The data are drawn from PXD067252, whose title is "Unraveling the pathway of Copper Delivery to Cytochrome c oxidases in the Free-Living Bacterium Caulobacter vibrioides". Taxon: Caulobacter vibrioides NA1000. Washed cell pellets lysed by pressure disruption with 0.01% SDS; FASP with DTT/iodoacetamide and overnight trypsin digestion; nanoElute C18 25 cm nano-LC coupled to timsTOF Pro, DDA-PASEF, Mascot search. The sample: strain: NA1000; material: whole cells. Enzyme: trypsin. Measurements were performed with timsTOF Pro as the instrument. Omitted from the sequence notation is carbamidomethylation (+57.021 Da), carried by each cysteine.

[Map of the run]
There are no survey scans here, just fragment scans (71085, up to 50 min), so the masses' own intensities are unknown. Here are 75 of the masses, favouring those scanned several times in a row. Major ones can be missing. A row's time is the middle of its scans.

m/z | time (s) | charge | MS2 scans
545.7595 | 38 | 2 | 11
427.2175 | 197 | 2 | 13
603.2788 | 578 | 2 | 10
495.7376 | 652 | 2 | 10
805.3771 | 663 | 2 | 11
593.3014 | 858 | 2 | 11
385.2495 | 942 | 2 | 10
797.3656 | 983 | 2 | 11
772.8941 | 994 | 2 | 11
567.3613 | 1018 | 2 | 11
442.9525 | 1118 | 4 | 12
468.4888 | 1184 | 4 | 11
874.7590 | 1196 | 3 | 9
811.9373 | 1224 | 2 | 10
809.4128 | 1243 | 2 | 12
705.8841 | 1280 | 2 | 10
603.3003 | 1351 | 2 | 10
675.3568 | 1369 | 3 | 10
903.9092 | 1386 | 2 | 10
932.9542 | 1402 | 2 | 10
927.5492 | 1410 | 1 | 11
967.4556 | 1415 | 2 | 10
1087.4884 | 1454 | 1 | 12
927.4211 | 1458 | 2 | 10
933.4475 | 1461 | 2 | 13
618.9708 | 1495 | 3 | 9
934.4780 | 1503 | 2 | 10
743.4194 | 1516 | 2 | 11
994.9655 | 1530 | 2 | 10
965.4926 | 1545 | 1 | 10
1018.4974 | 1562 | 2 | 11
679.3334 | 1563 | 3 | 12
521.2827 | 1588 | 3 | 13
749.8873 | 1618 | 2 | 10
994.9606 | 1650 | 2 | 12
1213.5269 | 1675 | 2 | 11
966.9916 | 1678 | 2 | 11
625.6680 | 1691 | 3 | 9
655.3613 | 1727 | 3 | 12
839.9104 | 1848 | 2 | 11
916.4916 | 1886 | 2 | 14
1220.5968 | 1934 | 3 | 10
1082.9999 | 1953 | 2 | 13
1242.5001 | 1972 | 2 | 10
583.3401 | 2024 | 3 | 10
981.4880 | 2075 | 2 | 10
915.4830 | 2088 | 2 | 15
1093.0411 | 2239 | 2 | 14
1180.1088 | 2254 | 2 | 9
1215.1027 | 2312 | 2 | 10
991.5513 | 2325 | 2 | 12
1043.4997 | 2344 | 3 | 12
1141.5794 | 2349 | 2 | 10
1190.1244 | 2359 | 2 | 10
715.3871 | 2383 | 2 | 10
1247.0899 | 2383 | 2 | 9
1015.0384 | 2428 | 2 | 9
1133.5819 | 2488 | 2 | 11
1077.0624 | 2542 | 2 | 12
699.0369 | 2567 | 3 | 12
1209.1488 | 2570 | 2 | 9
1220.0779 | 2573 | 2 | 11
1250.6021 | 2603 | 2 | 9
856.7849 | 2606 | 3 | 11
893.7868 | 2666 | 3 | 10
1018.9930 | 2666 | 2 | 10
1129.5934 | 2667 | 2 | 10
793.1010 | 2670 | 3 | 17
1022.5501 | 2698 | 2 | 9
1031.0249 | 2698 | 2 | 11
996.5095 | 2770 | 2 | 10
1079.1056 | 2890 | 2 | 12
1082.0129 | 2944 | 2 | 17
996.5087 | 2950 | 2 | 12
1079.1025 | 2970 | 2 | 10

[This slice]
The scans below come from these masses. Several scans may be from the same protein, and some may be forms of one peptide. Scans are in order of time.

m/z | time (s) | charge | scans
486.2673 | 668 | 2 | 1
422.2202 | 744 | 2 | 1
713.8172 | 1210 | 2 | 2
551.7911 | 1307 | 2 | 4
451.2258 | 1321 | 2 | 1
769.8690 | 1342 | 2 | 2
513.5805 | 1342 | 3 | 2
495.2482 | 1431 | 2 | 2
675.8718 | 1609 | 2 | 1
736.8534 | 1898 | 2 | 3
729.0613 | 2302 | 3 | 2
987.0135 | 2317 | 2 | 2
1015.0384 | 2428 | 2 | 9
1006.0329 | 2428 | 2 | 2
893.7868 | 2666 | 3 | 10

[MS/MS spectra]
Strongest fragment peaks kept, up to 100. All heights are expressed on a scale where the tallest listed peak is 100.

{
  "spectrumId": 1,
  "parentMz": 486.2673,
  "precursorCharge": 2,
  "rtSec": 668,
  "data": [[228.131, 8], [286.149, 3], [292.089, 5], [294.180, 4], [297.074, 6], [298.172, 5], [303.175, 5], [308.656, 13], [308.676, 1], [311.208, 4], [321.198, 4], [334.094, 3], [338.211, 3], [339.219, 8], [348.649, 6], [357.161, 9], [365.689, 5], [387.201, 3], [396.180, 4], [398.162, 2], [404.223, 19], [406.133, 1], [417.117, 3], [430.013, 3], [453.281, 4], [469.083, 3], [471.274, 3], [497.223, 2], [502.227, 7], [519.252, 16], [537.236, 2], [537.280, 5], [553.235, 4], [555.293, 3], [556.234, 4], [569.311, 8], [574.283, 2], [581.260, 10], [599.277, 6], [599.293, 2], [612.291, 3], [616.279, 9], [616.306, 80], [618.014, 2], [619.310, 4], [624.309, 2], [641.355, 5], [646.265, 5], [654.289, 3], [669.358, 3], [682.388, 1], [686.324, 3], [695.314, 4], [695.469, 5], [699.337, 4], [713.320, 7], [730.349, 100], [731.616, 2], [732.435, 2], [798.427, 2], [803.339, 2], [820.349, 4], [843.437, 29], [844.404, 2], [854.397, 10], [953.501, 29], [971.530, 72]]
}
Peaks accounted for: y2-NH3+ 286.149, y2+ 303.175, y5++ 308.656, y6-NH3++ 357.161, y3-NH3+ 387.201, y3+ 404.223, b4+ 453.281, y4-NH3+ 502.227, y4+ 519.252, y5-NH3+ 599.277, y5+ 616.306, b6+ 669.358, y6-NH3+ 713.320, y6+ 730.349, y7+ 843.437, precursor+ 971.530
Possible peptides:
1. KINPDTQR, almost certain
Protein: 30S ribosomal protein S1 (CCNA_03702, A0A0H3CCW5)

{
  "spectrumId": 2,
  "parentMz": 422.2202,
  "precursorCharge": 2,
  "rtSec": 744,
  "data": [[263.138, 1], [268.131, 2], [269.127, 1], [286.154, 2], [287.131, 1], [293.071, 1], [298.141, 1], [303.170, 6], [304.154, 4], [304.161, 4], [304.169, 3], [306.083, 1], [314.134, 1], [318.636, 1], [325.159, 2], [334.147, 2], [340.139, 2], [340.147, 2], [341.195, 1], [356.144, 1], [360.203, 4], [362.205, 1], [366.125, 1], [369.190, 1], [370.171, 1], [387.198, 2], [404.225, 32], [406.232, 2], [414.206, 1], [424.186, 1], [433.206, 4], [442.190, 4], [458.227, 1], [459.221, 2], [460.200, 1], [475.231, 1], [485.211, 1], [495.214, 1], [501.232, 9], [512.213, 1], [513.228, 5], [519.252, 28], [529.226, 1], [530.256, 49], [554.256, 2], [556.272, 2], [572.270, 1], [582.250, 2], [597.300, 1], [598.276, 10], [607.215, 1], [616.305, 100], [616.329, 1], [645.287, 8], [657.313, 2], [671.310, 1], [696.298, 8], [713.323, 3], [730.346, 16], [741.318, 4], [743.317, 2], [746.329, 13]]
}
Relative to scan 1, the neutral mass is about 128.09 Da lighter. Recurring here: scan 1's y3+, y4+, y5+ and y6+.
Peaks accounted for: y2-NH3+ 286.154, PDT internal 314.134, y3-NH3+ 387.198, y3+ 404.225, PDTQ internal 442.190, y4-H2O+ 501.232, y4+ 519.252, y5+ 616.305, y6-NH3+ 713.323, y6+ 730.346
Possible peptides:
1. INPDTQR, highly likely
Protein: 30S ribosomal protein S1 (CCNA_03702, A0A0H3CCW5)

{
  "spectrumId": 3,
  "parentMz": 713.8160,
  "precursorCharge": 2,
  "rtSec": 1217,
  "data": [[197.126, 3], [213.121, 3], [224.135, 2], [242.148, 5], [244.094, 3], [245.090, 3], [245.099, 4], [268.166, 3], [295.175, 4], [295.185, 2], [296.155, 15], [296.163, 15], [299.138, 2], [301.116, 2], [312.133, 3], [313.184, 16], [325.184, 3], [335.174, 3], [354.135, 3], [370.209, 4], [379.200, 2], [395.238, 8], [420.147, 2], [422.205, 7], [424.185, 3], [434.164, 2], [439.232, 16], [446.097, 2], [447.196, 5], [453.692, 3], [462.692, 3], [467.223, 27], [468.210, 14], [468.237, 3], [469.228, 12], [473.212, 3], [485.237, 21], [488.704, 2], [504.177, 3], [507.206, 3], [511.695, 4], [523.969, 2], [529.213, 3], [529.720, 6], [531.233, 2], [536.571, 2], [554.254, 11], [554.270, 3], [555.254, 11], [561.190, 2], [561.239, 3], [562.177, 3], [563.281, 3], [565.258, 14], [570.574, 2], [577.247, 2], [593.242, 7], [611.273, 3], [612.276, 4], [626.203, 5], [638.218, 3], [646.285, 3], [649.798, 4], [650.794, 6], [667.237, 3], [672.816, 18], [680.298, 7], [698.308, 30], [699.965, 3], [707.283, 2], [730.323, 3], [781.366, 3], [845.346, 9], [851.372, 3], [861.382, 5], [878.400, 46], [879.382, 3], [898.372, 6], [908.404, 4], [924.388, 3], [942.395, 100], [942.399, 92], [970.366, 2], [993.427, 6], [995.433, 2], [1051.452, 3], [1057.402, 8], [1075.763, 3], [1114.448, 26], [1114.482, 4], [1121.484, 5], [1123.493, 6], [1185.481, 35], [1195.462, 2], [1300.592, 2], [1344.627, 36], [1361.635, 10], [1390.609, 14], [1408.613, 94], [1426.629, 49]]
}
Peaks accounted for: b2-H2O+ 224.135, b2+ 242.148, AGD internal 244.094, b3-H2O+ 295.175, b3-NH3+ 296.163, b3+ 313.184, b4+ 370.209, y3-NH3+ 422.205, y3+ 439.232, y8-H2O++ 462.692, b5-H2O+ 467.223, b5-NH3+ 468.210, b5+ 485.237, PM[Oxidation]SGD internal 504.177, y9++ 529.213, y4+ 554.254, b6-NH3+ 565.258, y11++ 593.242, y5+ 611.273, y12++ 649.798, y6-H2O+ 680.298, y6+ 698.308, y7+ 845.346, y8-CH4SO+ 878.400, y8-H2O+ 924.388, y8+ 942.399, y9-CH4SO+ 993.427, y10+ 1114.448, y11-CH4SO+ 1121.484, y11+ 1185.481, precursor+ 1426.629
Possible peptides:
1. QLAGDPM[Oxidation]SGDTYR, almost certain
Protein: 30S ribosomal protein S1 (CCNA_03702, A0A0H3CCW5)

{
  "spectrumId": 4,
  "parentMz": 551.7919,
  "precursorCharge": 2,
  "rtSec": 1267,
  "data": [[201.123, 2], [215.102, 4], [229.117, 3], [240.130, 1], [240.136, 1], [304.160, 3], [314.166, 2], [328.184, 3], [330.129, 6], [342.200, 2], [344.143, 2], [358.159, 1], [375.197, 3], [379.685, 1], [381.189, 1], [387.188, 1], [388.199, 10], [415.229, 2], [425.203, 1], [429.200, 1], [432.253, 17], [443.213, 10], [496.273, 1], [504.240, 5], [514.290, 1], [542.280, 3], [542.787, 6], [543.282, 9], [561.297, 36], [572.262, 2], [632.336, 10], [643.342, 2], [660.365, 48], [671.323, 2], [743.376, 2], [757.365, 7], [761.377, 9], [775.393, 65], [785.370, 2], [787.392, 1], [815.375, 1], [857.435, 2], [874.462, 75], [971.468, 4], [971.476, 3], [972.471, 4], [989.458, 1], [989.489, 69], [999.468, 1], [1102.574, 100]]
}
Peaks accounted for: a2+ 201.123, DV internal 215.102, b2+ 229.117, y2+ 304.160, b3+ 328.184, DVD internal 330.129, DVE internal 344.143, y6-NH3++ 379.685, EKE internal 387.188, y6++ 388.199, y3-NH3+ 415.229, b4-H2O+ 425.203, DVDV internal 429.200, y3+ 432.253, b4+ 443.213, b5+ 542.280, precursor-H2O++ 542.787, y4+ 561.297, y5-NH3+ 643.342, y5+ 660.365, b6+ 671.323, y6+ 775.393, y7-NH3+ 857.435, y7+ 874.462, y8-H2O+ 971.476, y8+ 989.489, precursor+ 1102.574
Possible peptides:
1. LDVDVEKER, almost certain
Protein: 30S ribosomal protein S1 (CCNA_03702, A0A0H3CCW5)

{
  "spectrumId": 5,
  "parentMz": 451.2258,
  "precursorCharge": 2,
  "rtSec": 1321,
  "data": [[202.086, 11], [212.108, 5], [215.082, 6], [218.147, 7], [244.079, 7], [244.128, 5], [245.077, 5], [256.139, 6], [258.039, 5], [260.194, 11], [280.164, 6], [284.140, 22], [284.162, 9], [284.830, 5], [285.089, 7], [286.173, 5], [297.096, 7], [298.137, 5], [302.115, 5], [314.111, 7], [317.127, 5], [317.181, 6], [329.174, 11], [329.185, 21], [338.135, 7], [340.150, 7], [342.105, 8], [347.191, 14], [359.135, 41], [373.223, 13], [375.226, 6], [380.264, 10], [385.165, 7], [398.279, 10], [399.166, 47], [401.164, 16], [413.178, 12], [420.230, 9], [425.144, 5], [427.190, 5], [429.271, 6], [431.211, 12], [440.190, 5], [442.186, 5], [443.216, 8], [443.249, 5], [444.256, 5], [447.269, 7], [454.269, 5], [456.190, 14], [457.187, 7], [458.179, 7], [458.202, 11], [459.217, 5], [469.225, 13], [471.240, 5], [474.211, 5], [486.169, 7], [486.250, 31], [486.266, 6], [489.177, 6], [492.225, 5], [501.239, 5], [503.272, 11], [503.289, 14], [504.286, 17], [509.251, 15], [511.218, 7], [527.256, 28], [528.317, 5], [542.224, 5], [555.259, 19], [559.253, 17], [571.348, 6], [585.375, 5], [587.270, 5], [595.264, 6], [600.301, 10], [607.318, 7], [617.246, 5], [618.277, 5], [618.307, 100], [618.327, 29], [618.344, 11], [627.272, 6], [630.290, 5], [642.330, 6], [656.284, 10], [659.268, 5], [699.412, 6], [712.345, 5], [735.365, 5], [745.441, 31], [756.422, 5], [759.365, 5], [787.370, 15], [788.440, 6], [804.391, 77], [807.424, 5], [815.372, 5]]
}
Peaks accounted for: y2+ 218.147, b2+ 284.140, y3-H2O+ 329.185, y3+ 347.191, WDG internal 359.135, b3+ 399.166, b4+ 456.190, WDGV internal 458.202, y5-NH3+ 486.250, y5+ 503.289, b5+ 555.259, y6-H2O+ 600.301, y6+ 618.307, y7-NH3+ 787.370, y7+ 804.391
Possible peptides:
1. PWDGVEAK, almost certain
Protein: 30S ribosomal protein S1 (CCNA_03702, A0A0H3CCW5)

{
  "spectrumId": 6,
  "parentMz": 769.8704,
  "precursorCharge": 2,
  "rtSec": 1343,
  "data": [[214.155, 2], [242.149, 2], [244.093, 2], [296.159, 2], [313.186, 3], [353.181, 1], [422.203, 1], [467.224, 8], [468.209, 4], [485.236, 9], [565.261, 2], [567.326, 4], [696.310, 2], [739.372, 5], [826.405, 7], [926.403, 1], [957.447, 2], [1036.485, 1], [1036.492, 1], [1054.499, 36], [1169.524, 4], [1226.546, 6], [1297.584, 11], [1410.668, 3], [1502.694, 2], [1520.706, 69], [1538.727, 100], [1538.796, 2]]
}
Against scan 3, the neutral mass is about 112.11 Da heavier. The peaks in common include scan 3's b2+, b3+ and b5+. Shifted by that mass: that scan's y7+ to 957.447 (y8+ here), y8+ to 1054.499 (y9+ here), y10+ to 1226.546 (y11+ here), y11+ to 1297.584 (y12+ here).
Peaks accounted for: a2+ 214.155, b2+ 242.149, AGD internal 244.093, b3-NH3+ 296.159, b3+ 313.186, b4-NH3+ 353.181, b5-H2O+ 467.224, b5-NH3+ 468.209, b5+ 485.236, b6-NH3+ 565.261, y4+ 567.326, y6+ 739.372, y7+ 826.405, y8+ 957.447, y9-H2O+ 1036.485, y9+ 1054.499, y10+ 1169.524, y11+ 1226.546, y12+ 1297.584, y13+ 1410.668, precursor+ 1538.727
Possible peptides:
1. QLAGDPMSGDTYRK, almost certain
Protein: 30S ribosomal protein S1 (CCNA_03702, A0A0H3CCW5)

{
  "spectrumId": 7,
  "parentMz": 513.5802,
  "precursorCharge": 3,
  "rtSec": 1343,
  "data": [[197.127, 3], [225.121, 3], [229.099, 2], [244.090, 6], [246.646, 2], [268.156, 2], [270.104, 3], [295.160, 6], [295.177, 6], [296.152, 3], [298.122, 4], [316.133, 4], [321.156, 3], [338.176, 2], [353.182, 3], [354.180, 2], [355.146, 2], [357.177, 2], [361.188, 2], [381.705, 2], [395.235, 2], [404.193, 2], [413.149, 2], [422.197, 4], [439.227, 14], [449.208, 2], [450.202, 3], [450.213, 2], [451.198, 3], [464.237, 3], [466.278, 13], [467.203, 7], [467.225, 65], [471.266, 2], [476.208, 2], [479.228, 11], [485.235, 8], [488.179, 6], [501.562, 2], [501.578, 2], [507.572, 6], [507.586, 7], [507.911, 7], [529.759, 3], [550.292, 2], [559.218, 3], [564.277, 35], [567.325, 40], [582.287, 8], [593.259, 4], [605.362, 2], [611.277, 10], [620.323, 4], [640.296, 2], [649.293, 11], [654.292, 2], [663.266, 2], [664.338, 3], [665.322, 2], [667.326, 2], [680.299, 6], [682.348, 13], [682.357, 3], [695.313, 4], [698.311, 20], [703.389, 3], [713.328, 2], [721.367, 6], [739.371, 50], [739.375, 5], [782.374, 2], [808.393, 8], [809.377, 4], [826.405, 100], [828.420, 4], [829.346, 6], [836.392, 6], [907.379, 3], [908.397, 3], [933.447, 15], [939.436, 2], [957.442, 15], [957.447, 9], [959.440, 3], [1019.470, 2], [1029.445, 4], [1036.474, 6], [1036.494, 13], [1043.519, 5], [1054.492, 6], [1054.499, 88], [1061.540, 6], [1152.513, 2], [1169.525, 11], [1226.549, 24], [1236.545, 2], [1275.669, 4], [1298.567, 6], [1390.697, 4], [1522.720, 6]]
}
Same neutral mass as scan 6, in a different charge state and at about the same time. The peaks in common include scan 6's b5+, y4+, y6+, y7+, y8+, y9+, y10+ and y11+.
Peaks accounted for: b2-NH3+ 225.121, PM internal 229.099, b3-H2O+ 295.177, PMS-H2O internal 298.122, PMS internal 316.133, b4-NH3+ 353.182, LAGD internal 357.177, y6-H2O++ 361.188, y3+ 466.278, b5-H2O+ 467.225, y8++ 479.228, b5+ 485.235, PMSGD internal 488.179, precursor-H2O+++ 507.572, precursor-NH3+++ 507.911, b6-H2O+ 564.277, y4+ 567.325, b6+ 582.287, y12-H2O++ 640.296, y12++ 649.293, y5-H2O+ 664.338, y5-NH3+ 665.322, y5+ 682.348, b7-H2O+ 695.313, b7+ 713.328, y6-H2O+ 721.367, y6+ 739.375, y7-H2O+ 808.393, y7-NH3+ 809.377, y7+ 826.405, y8-H2O+ 939.436, y8+ 957.447, y9-H2O+ 1036.494, y9+ 1054.499, y10+ 1169.525, y11+ 1226.549
Possible peptides:
1. QLAGDPMSGDTYRK, almost certain
Protein: 30S ribosomal protein S1 (CCNA_03702, A0A0H3CCW5)

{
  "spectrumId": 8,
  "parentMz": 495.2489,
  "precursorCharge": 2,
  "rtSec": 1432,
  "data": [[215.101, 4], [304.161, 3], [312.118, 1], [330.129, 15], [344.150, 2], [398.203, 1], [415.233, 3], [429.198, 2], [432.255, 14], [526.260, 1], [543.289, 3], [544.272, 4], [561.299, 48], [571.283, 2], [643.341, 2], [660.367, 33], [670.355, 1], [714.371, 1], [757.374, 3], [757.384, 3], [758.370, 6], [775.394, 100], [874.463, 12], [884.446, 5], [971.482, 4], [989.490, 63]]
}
Compared with scan 4, the neutral mass is about 113.09 Da lighter. Recurring here: scan 4's y2+, y3+, y4+, y5+, y6+ and y7+. Moved by the same mass: that scan's b3+ to 215.101 (b2+ here), b4+ to 330.129 (b3+ here), b5+ to 429.198 (b4+ here).
Peaks accounted for: b2+ 215.101, y2+ 304.161, b3-H2O+ 312.118, b3+ 330.129, y3-NH3+ 415.233, b4+ 429.198, y3+ 432.255, y4-H2O+ 543.289, y4-NH3+ 544.272, y4+ 561.299, y5-NH3+ 643.341, y5+ 660.367, y6-H2O+ 757.384, y6-NH3+ 758.370, y6+ 775.394, y7+ 874.463, precursor+ 989.490
Possible peptides:
1. DVDVEKER, almost certain
Protein: 30S ribosomal protein S1 (CCNA_03702, A0A0H3CCW5)

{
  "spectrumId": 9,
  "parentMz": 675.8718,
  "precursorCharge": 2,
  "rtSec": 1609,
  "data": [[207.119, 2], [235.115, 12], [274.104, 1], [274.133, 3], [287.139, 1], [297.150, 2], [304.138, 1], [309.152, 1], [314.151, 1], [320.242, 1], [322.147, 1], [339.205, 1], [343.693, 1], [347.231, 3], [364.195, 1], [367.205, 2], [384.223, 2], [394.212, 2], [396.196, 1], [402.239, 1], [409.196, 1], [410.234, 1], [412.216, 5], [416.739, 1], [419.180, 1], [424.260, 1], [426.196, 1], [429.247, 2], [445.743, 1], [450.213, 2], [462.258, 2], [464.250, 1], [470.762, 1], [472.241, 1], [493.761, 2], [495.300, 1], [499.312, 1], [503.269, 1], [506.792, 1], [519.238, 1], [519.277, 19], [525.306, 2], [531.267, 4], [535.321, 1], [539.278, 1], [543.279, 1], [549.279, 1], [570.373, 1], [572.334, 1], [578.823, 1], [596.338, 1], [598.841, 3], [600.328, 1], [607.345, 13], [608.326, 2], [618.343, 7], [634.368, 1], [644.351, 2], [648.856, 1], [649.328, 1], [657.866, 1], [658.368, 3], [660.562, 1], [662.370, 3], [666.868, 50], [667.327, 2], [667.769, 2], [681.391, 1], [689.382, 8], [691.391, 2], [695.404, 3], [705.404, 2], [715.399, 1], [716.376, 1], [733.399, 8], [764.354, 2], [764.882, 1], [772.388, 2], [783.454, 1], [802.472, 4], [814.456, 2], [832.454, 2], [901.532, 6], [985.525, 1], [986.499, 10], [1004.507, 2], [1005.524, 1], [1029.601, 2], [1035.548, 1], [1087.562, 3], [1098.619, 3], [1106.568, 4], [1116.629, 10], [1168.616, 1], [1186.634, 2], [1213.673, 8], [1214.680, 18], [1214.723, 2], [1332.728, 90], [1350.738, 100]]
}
Peaks accounted for: b2+ 235.115, GDT internal 274.104, b3-H2O+ 304.138, b3+ 322.147, y3+ 347.231, b7++ 367.205, b8++ 416.739, b4+ 450.213, y4+ 462.258, b10-H2O++ 493.761, y10-NH3++ 506.792, y5+ 519.277, PSQVL internal 525.306, b5-H2O+ 531.267, b5+ 549.279, PSQVLA internal 596.338, y12-NH3++ 598.841, y6-H2O+ 600.328, y12++ 607.345, y6+ 618.343, a6+ 634.368, b6-H2O+ 644.351, b6+ 662.370, precursor-H2O++ 666.868, y7+ 689.382, a7+ 705.404, b7-H2O+ 715.399, b7-NH3+ 716.376, b7+ 733.399, y8+ 802.472, b8-H2O+ 814.456, b8+ 832.454, y9+ 901.532, b10-H2O+ 986.499, b10+ 1004.507, y10+ 1029.601, b11-H2O+ 1087.562, y11-H2O+ 1098.619, y11+ 1116.629, b12-H2O+ 1186.634, y12+ 1213.673, precursor+ 1350.738
Possible peptides:
1. HPSQVLAVGDTVK, almost certain
Protein: 30S ribosomal protein S1 (CCNA_03702, A0A0H3CCW5)

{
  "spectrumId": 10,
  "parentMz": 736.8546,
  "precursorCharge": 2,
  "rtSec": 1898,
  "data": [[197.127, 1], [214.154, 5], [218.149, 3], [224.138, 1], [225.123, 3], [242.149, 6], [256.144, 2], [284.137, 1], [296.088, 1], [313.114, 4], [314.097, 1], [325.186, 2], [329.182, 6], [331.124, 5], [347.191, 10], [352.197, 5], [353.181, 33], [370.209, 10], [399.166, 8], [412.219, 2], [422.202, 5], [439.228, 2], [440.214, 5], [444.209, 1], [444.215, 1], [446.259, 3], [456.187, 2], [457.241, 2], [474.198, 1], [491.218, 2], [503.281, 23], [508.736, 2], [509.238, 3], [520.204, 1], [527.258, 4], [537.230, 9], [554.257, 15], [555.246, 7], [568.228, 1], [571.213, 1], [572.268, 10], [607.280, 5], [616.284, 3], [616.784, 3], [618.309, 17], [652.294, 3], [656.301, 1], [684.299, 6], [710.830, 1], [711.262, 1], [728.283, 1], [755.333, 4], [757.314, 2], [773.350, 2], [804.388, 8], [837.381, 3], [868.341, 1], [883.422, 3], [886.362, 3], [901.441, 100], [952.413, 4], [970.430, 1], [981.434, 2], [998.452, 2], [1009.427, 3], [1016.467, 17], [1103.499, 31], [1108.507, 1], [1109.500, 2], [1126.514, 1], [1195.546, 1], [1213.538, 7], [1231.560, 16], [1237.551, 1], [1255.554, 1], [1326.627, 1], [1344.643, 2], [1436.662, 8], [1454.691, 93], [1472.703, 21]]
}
Relative to scan 5, this peptide measures about 571.26 Da heavier. Shared peaks include that scan's y2+, y3+, y5+, y6+ and y7+. Moved by the same mass: scan 5's b3+ to 970.430 (b8+ here), b5+ to 1126.514 (b10+ here).
Peaks accounted for: a2+ 214.154, y2+ 218.149, b2-H2O+ 224.138, b2-NH3+ 225.123, b2+ 242.149, PW-CO internal 256.144, PW internal 284.137, QSD-H2O internal 313.114, y3-H2O+ 329.182, QSD internal 331.124, y3+ 347.191, b3-H2O+ 352.197, b3-NH3+ 353.181, b3+ 370.209, DPW internal 399.166, b4-H2O+ 439.228, b4-NH3+ 440.214, LQSD internal 444.209, y4+ 446.259, PWDG internal 456.187, b4+ 457.241, y5+ 503.281, y9++ 508.736, b5-H2O+ 554.257, b5-NH3+ 555.246, b5+ 572.268, y11-H2O++ 607.280, y11++ 616.284, y11++ iso1 616.784, y6+ 618.309, b6-NH3+ 652.294, PWDGVE internal 684.299, y7+ 804.388, b7-H2O+ 837.381, y8-H2O+ 883.422, y8+ 901.441, b8-H2O+ 952.413, b8+ 970.430, y9-H2O+ 998.452, b9-H2O+ 1009.427, y9+ 1016.467, y10+ 1103.499, b10-H2O+ 1108.507, b10-NH3+ 1109.500, b10+ 1126.514, y11-H2O+ 1213.538, y11+ 1231.560, b11-H2O+ 1237.551, b11+ 1255.554, y12-H2O+ 1326.627, y12+ 1344.643, precursor+ 1472.703
Possible peptides:
1. QLQSDPWDGVEAK, almost certain
Protein: 30S ribosomal protein S1 (CCNA_03702, A0A0H3CCW5)

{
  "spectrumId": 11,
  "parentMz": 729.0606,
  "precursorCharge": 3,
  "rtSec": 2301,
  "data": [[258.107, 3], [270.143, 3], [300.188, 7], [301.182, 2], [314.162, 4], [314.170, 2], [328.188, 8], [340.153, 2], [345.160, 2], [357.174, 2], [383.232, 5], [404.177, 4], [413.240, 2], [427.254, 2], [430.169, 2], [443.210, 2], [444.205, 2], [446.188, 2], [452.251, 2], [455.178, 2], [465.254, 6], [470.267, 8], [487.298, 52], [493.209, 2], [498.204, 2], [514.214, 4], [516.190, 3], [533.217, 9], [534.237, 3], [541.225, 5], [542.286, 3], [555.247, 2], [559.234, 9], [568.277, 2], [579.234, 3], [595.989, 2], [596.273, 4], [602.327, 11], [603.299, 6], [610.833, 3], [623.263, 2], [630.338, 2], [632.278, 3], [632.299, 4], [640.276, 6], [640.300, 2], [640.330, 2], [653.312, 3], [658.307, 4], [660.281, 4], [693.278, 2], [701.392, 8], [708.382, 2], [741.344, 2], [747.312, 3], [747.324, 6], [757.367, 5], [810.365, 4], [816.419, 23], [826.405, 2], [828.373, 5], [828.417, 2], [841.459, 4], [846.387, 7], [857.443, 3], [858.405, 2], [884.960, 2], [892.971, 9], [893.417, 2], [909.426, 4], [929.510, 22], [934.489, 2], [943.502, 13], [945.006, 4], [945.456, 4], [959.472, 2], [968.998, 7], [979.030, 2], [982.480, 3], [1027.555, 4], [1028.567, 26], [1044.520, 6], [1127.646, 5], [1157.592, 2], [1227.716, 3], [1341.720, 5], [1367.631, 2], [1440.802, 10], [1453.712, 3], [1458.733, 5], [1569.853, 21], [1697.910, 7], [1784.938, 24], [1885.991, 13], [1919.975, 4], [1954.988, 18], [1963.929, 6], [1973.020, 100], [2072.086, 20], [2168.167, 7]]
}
Peaks accounted for: QE internal 258.107, b3+ 300.188, VDV internal 314.170, VLD internal 328.188, QEV internal 357.174, b4-H2O+ 383.232, STSQ internal 404.177, VDVV internal 413.240, VVLD internal 427.254, SQEV internal 444.205, TSQE internal 446.188, y8++ 465.254, b5-H2O+ 470.267, y4+ 487.298, y5+ 602.327, y6+ 701.392, y7+ 816.419, y16++ 892.971, y8+ 929.510, y17-H2O++ 934.489, y17++ 943.502, b9+ 959.472, y19-H2O++ 1027.555, y9+ 1028.567, y10+ 1127.646, b11+ 1157.592, y12+ 1341.720, y13+ 1440.802, y14+ 1569.853, y15+ 1697.910, y16+ 1784.938, y17+ 1885.991, y18-H2O+ 1954.988, y18+ 1973.020, y19+ 2072.086
Possible peptides:
1. IVSTSQEVDVVVLDVDPSKR, almost certain
Protein: 30S ribosomal protein S1 (CCNA_03702, A0A0H3CCW5)

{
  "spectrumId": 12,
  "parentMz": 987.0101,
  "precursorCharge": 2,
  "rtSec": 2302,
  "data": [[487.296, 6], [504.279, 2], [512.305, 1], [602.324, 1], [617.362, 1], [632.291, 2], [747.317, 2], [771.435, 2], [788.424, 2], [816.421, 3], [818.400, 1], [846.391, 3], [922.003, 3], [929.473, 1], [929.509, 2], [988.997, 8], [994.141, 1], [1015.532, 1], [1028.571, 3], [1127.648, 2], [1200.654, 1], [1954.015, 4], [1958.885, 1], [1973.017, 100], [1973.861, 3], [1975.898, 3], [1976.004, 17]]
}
Relative to scan 11, this peptide measures about 212.15 Da lighter. The peaks in common include that scan's y4+, y5+, y7+, y8+, y9+ and y10+. Shifted by that mass: scan 11's b9+ to 747.317 (b7+ here).
Peaks accounted for: y4+ 487.296, y5+ 602.324, b6+ 632.291, b7+ 747.317, y7+ 816.421, b8+ 846.391, y8+ 929.509, y9+ 1028.571, y10+ 1127.648, precursor+ 1973.017
Possible peptides:
1. STSQEVDVVVLDVDPSKR, highly likely
Protein: 30S ribosomal protein S1 (CCNA_03702, A0A0H3CCW5)

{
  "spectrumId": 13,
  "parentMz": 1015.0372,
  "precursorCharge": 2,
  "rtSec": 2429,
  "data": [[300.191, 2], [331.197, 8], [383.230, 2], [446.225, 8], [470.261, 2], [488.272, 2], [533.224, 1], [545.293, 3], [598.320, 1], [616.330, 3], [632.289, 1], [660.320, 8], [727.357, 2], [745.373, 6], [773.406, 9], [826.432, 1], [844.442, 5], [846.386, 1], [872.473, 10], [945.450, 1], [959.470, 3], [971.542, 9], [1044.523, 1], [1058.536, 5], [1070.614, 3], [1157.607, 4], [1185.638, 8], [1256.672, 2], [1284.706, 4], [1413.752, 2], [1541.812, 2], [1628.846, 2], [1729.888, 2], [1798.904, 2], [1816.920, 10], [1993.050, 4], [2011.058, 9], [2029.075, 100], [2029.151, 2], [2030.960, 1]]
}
Compared with scan 11, the neutral mass is about 156.10 Da lighter. Recurring here: scan 11's b3+, b9+ and b11+. Moved by the same mass: that scan's y4+ to 331.197 (y3+ here), y5+ to 446.225 (y4+ here), y6+ to 545.293 (y5+ here), y7+ to 660.320 (y6+ here), y8+ to 773.406 (y7+ here).
Peaks accounted for: b3+ 300.191, y3+ 331.197, b4-H2O+ 383.230, y4+ 446.225, b5-H2O+ 470.261, b5+ 488.272, y5+ 545.293, b6-H2O+ 598.320, b6+ 616.330, y6+ 660.320, b7-H2O+ 727.357, b7+ 745.373, y7+ 773.406, b8-H2O+ 826.432, b8+ 844.442, y8+ 872.473, b9+ 959.470, y9+ 971.542, b10+ 1058.536, y10+ 1070.614, b11+ 1157.607, y11+ 1185.638, b12+ 1256.672, y12+ 1284.706, y13+ 1413.752, y14+ 1541.812, y15+ 1628.846, y16+ 1729.888, y17-H2O+ 1798.904, y17+ 1816.920, precursor+ 2029.075
Possible peptides:
1. IVSTSQEVDVVVLDVDPSK, almost certain
Protein: 30S ribosomal protein S1 (CCNA_03702, A0A0H3CCW5)

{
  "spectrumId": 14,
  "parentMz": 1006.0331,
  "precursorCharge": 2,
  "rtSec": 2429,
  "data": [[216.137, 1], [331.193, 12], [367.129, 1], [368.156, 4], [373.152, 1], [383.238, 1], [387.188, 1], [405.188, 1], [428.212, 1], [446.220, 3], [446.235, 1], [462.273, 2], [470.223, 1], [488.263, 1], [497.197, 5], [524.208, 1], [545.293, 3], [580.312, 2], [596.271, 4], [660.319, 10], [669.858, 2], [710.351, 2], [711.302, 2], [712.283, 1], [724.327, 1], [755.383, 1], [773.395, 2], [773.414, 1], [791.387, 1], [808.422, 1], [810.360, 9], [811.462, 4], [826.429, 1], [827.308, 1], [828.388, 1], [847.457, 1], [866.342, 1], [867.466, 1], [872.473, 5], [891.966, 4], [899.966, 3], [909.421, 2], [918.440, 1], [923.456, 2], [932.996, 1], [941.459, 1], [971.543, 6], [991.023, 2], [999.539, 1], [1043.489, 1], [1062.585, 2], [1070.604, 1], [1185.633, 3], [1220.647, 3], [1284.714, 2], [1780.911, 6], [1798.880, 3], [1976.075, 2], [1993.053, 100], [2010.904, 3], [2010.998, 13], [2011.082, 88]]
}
Peaks accounted for: y2-H2O+ 216.137, y3+ 331.193, y4-H2O+ 428.212, y4+ 446.220, y5+ 545.293, b6-H2O+ 580.312, y6+ 660.319, y7-H2O+ 755.383, y7+ 773.395, b8-H2O+ 808.422, b8+ 826.429, y8+ 872.473, y17++ 899.966, b9-H2O+ 923.456, b9+ 941.459, y9+ 971.543, y10+ 1070.604, y11+ 1185.633, b12-H2O+ 1220.647, y12+ 1284.714, y17-H2O+ 1780.911, y17+ 1798.880
Possible peptides:
1. IVST[Dehydrated]SQEVDVVVLDVDPSK, less likely
2. IVSTS[Dehydrated]QEVDVVVLDVDPSK, less likely
3. IVS[Dehydrated]TSQEVDVVVLDVDPSK, less likely
4. IVSTSQE[Dehydrated]VDVVVLDVDPSK, less likely
Protein: 30S ribosomal protein S1 (CCNA_03702, A0A0H3CCW5)

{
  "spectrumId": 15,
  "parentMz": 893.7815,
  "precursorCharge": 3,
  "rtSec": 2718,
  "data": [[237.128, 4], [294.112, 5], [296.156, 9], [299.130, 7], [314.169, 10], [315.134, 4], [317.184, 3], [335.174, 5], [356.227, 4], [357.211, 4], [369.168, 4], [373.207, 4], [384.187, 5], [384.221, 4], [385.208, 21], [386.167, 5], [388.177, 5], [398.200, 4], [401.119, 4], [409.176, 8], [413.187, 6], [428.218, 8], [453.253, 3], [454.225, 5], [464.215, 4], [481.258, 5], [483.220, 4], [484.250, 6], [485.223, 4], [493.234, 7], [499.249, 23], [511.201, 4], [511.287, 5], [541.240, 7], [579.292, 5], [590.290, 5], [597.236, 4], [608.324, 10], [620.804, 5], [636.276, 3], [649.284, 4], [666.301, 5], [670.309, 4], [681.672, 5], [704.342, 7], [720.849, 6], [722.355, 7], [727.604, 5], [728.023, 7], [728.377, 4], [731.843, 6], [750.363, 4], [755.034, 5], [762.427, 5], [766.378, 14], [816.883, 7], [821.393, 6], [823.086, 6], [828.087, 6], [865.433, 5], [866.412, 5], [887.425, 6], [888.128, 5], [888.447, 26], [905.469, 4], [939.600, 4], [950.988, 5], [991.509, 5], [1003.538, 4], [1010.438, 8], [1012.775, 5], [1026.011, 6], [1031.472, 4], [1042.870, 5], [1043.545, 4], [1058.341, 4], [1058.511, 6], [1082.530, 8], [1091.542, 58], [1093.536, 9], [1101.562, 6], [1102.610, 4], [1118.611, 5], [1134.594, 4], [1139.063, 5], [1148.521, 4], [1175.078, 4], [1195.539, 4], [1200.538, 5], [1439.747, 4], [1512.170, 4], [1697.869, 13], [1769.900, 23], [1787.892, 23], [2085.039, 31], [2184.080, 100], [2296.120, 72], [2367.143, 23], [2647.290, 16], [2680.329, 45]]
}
Peaks accounted for: b3-NH3+ 296.156, LEA internal 314.169, a4+ 356.227, y3-H2O+ 357.211, b4+ 384.221, y9-NH3+ 888.447, y9+ 905.469, b18-H2O++ 950.988, y20-H2O++ 1082.530, y20++ 1091.542, y11+ 1101.562, y22-H2O++ 1175.078, y17+ 1769.900, y19+ 2085.039, y21+ 2296.120, y22+ 2367.143
Possible peptides:
1. QALANPWEAFLEAHPVGSTVEGEVK, highly likely
Protein: 30S ribosomal protein S1 (CCNA_03702, A0A0H3CCW5)

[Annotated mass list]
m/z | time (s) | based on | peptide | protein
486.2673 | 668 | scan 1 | KINPDTQR | 30S ribosomal protein S1 (A0A0H3CCW5)
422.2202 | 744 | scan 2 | INPDTQR | 30S ribosomal protein S1 (A0A0H3CCW5)
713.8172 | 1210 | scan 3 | QLAGDPM[Oxidation]SGDTYR | 30S ribosomal protein S1 (A0A0H3CCW5)
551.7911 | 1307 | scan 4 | LDVDVEKER | 30S ribosomal protein S1 (A0A0H3CCW5)
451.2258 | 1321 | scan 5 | PWDGVEAK | 30S ribosomal protein S1 (A0A0H3CCW5)
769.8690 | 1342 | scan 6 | QLAGDPMSGDTYRK | 30S ribosomal protein S1 (A0A0H3CCW5)
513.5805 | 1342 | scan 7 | QLAGDPMSGDTYRK | 30S ribosomal protein S1 (A0A0H3CCW5)
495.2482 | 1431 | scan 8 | DVDVEKER | 30S ribosomal protein S1 (A0A0H3CCW5)
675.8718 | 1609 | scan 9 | HPSQVLAVGDTVK | 30S ribosomal protein S1 (A0A0H3CCW5)
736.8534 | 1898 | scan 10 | QLQSDPWDGVEAK | 30S ribosomal protein S1 (A0A0H3CCW5)
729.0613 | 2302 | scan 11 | IVSTSQEVDVVVLDVDPSKR | 30S ribosomal protein S1 (A0A0H3CCW5)
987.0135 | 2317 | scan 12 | STSQEVDVVVLDVDPSKR | 30S ribosomal protein S1 (A0A0H3CCW5)
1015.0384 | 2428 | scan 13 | IVSTSQEVDVVVLDVDPSK | 30S ribosomal protein S1 (A0A0H3CCW5)
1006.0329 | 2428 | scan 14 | IVST[Dehydrated]SQEVDVVVLDVDPSK (site uncertain) | 30S ribosomal protein S1 (A0A0H3CCW5)
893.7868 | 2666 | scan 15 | QALANPWEAFLEAHPVGSTVEGEVK | 30S ribosomal protein S1 (A0A0H3CCW5)

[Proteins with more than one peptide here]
- Scans 1, 2, 3, 4, 5, 6, 7, 8, 9, 10, 11, 12, 13, 14 and 15: 13 peptides of 30S ribosomal protein S1 (CCNA_03702, A0A0H3CCW5). These scans cover residues 240-252, 257-264, 271-283, 331-350, 358-382, 430-438 and 445-458 of its 569 residues.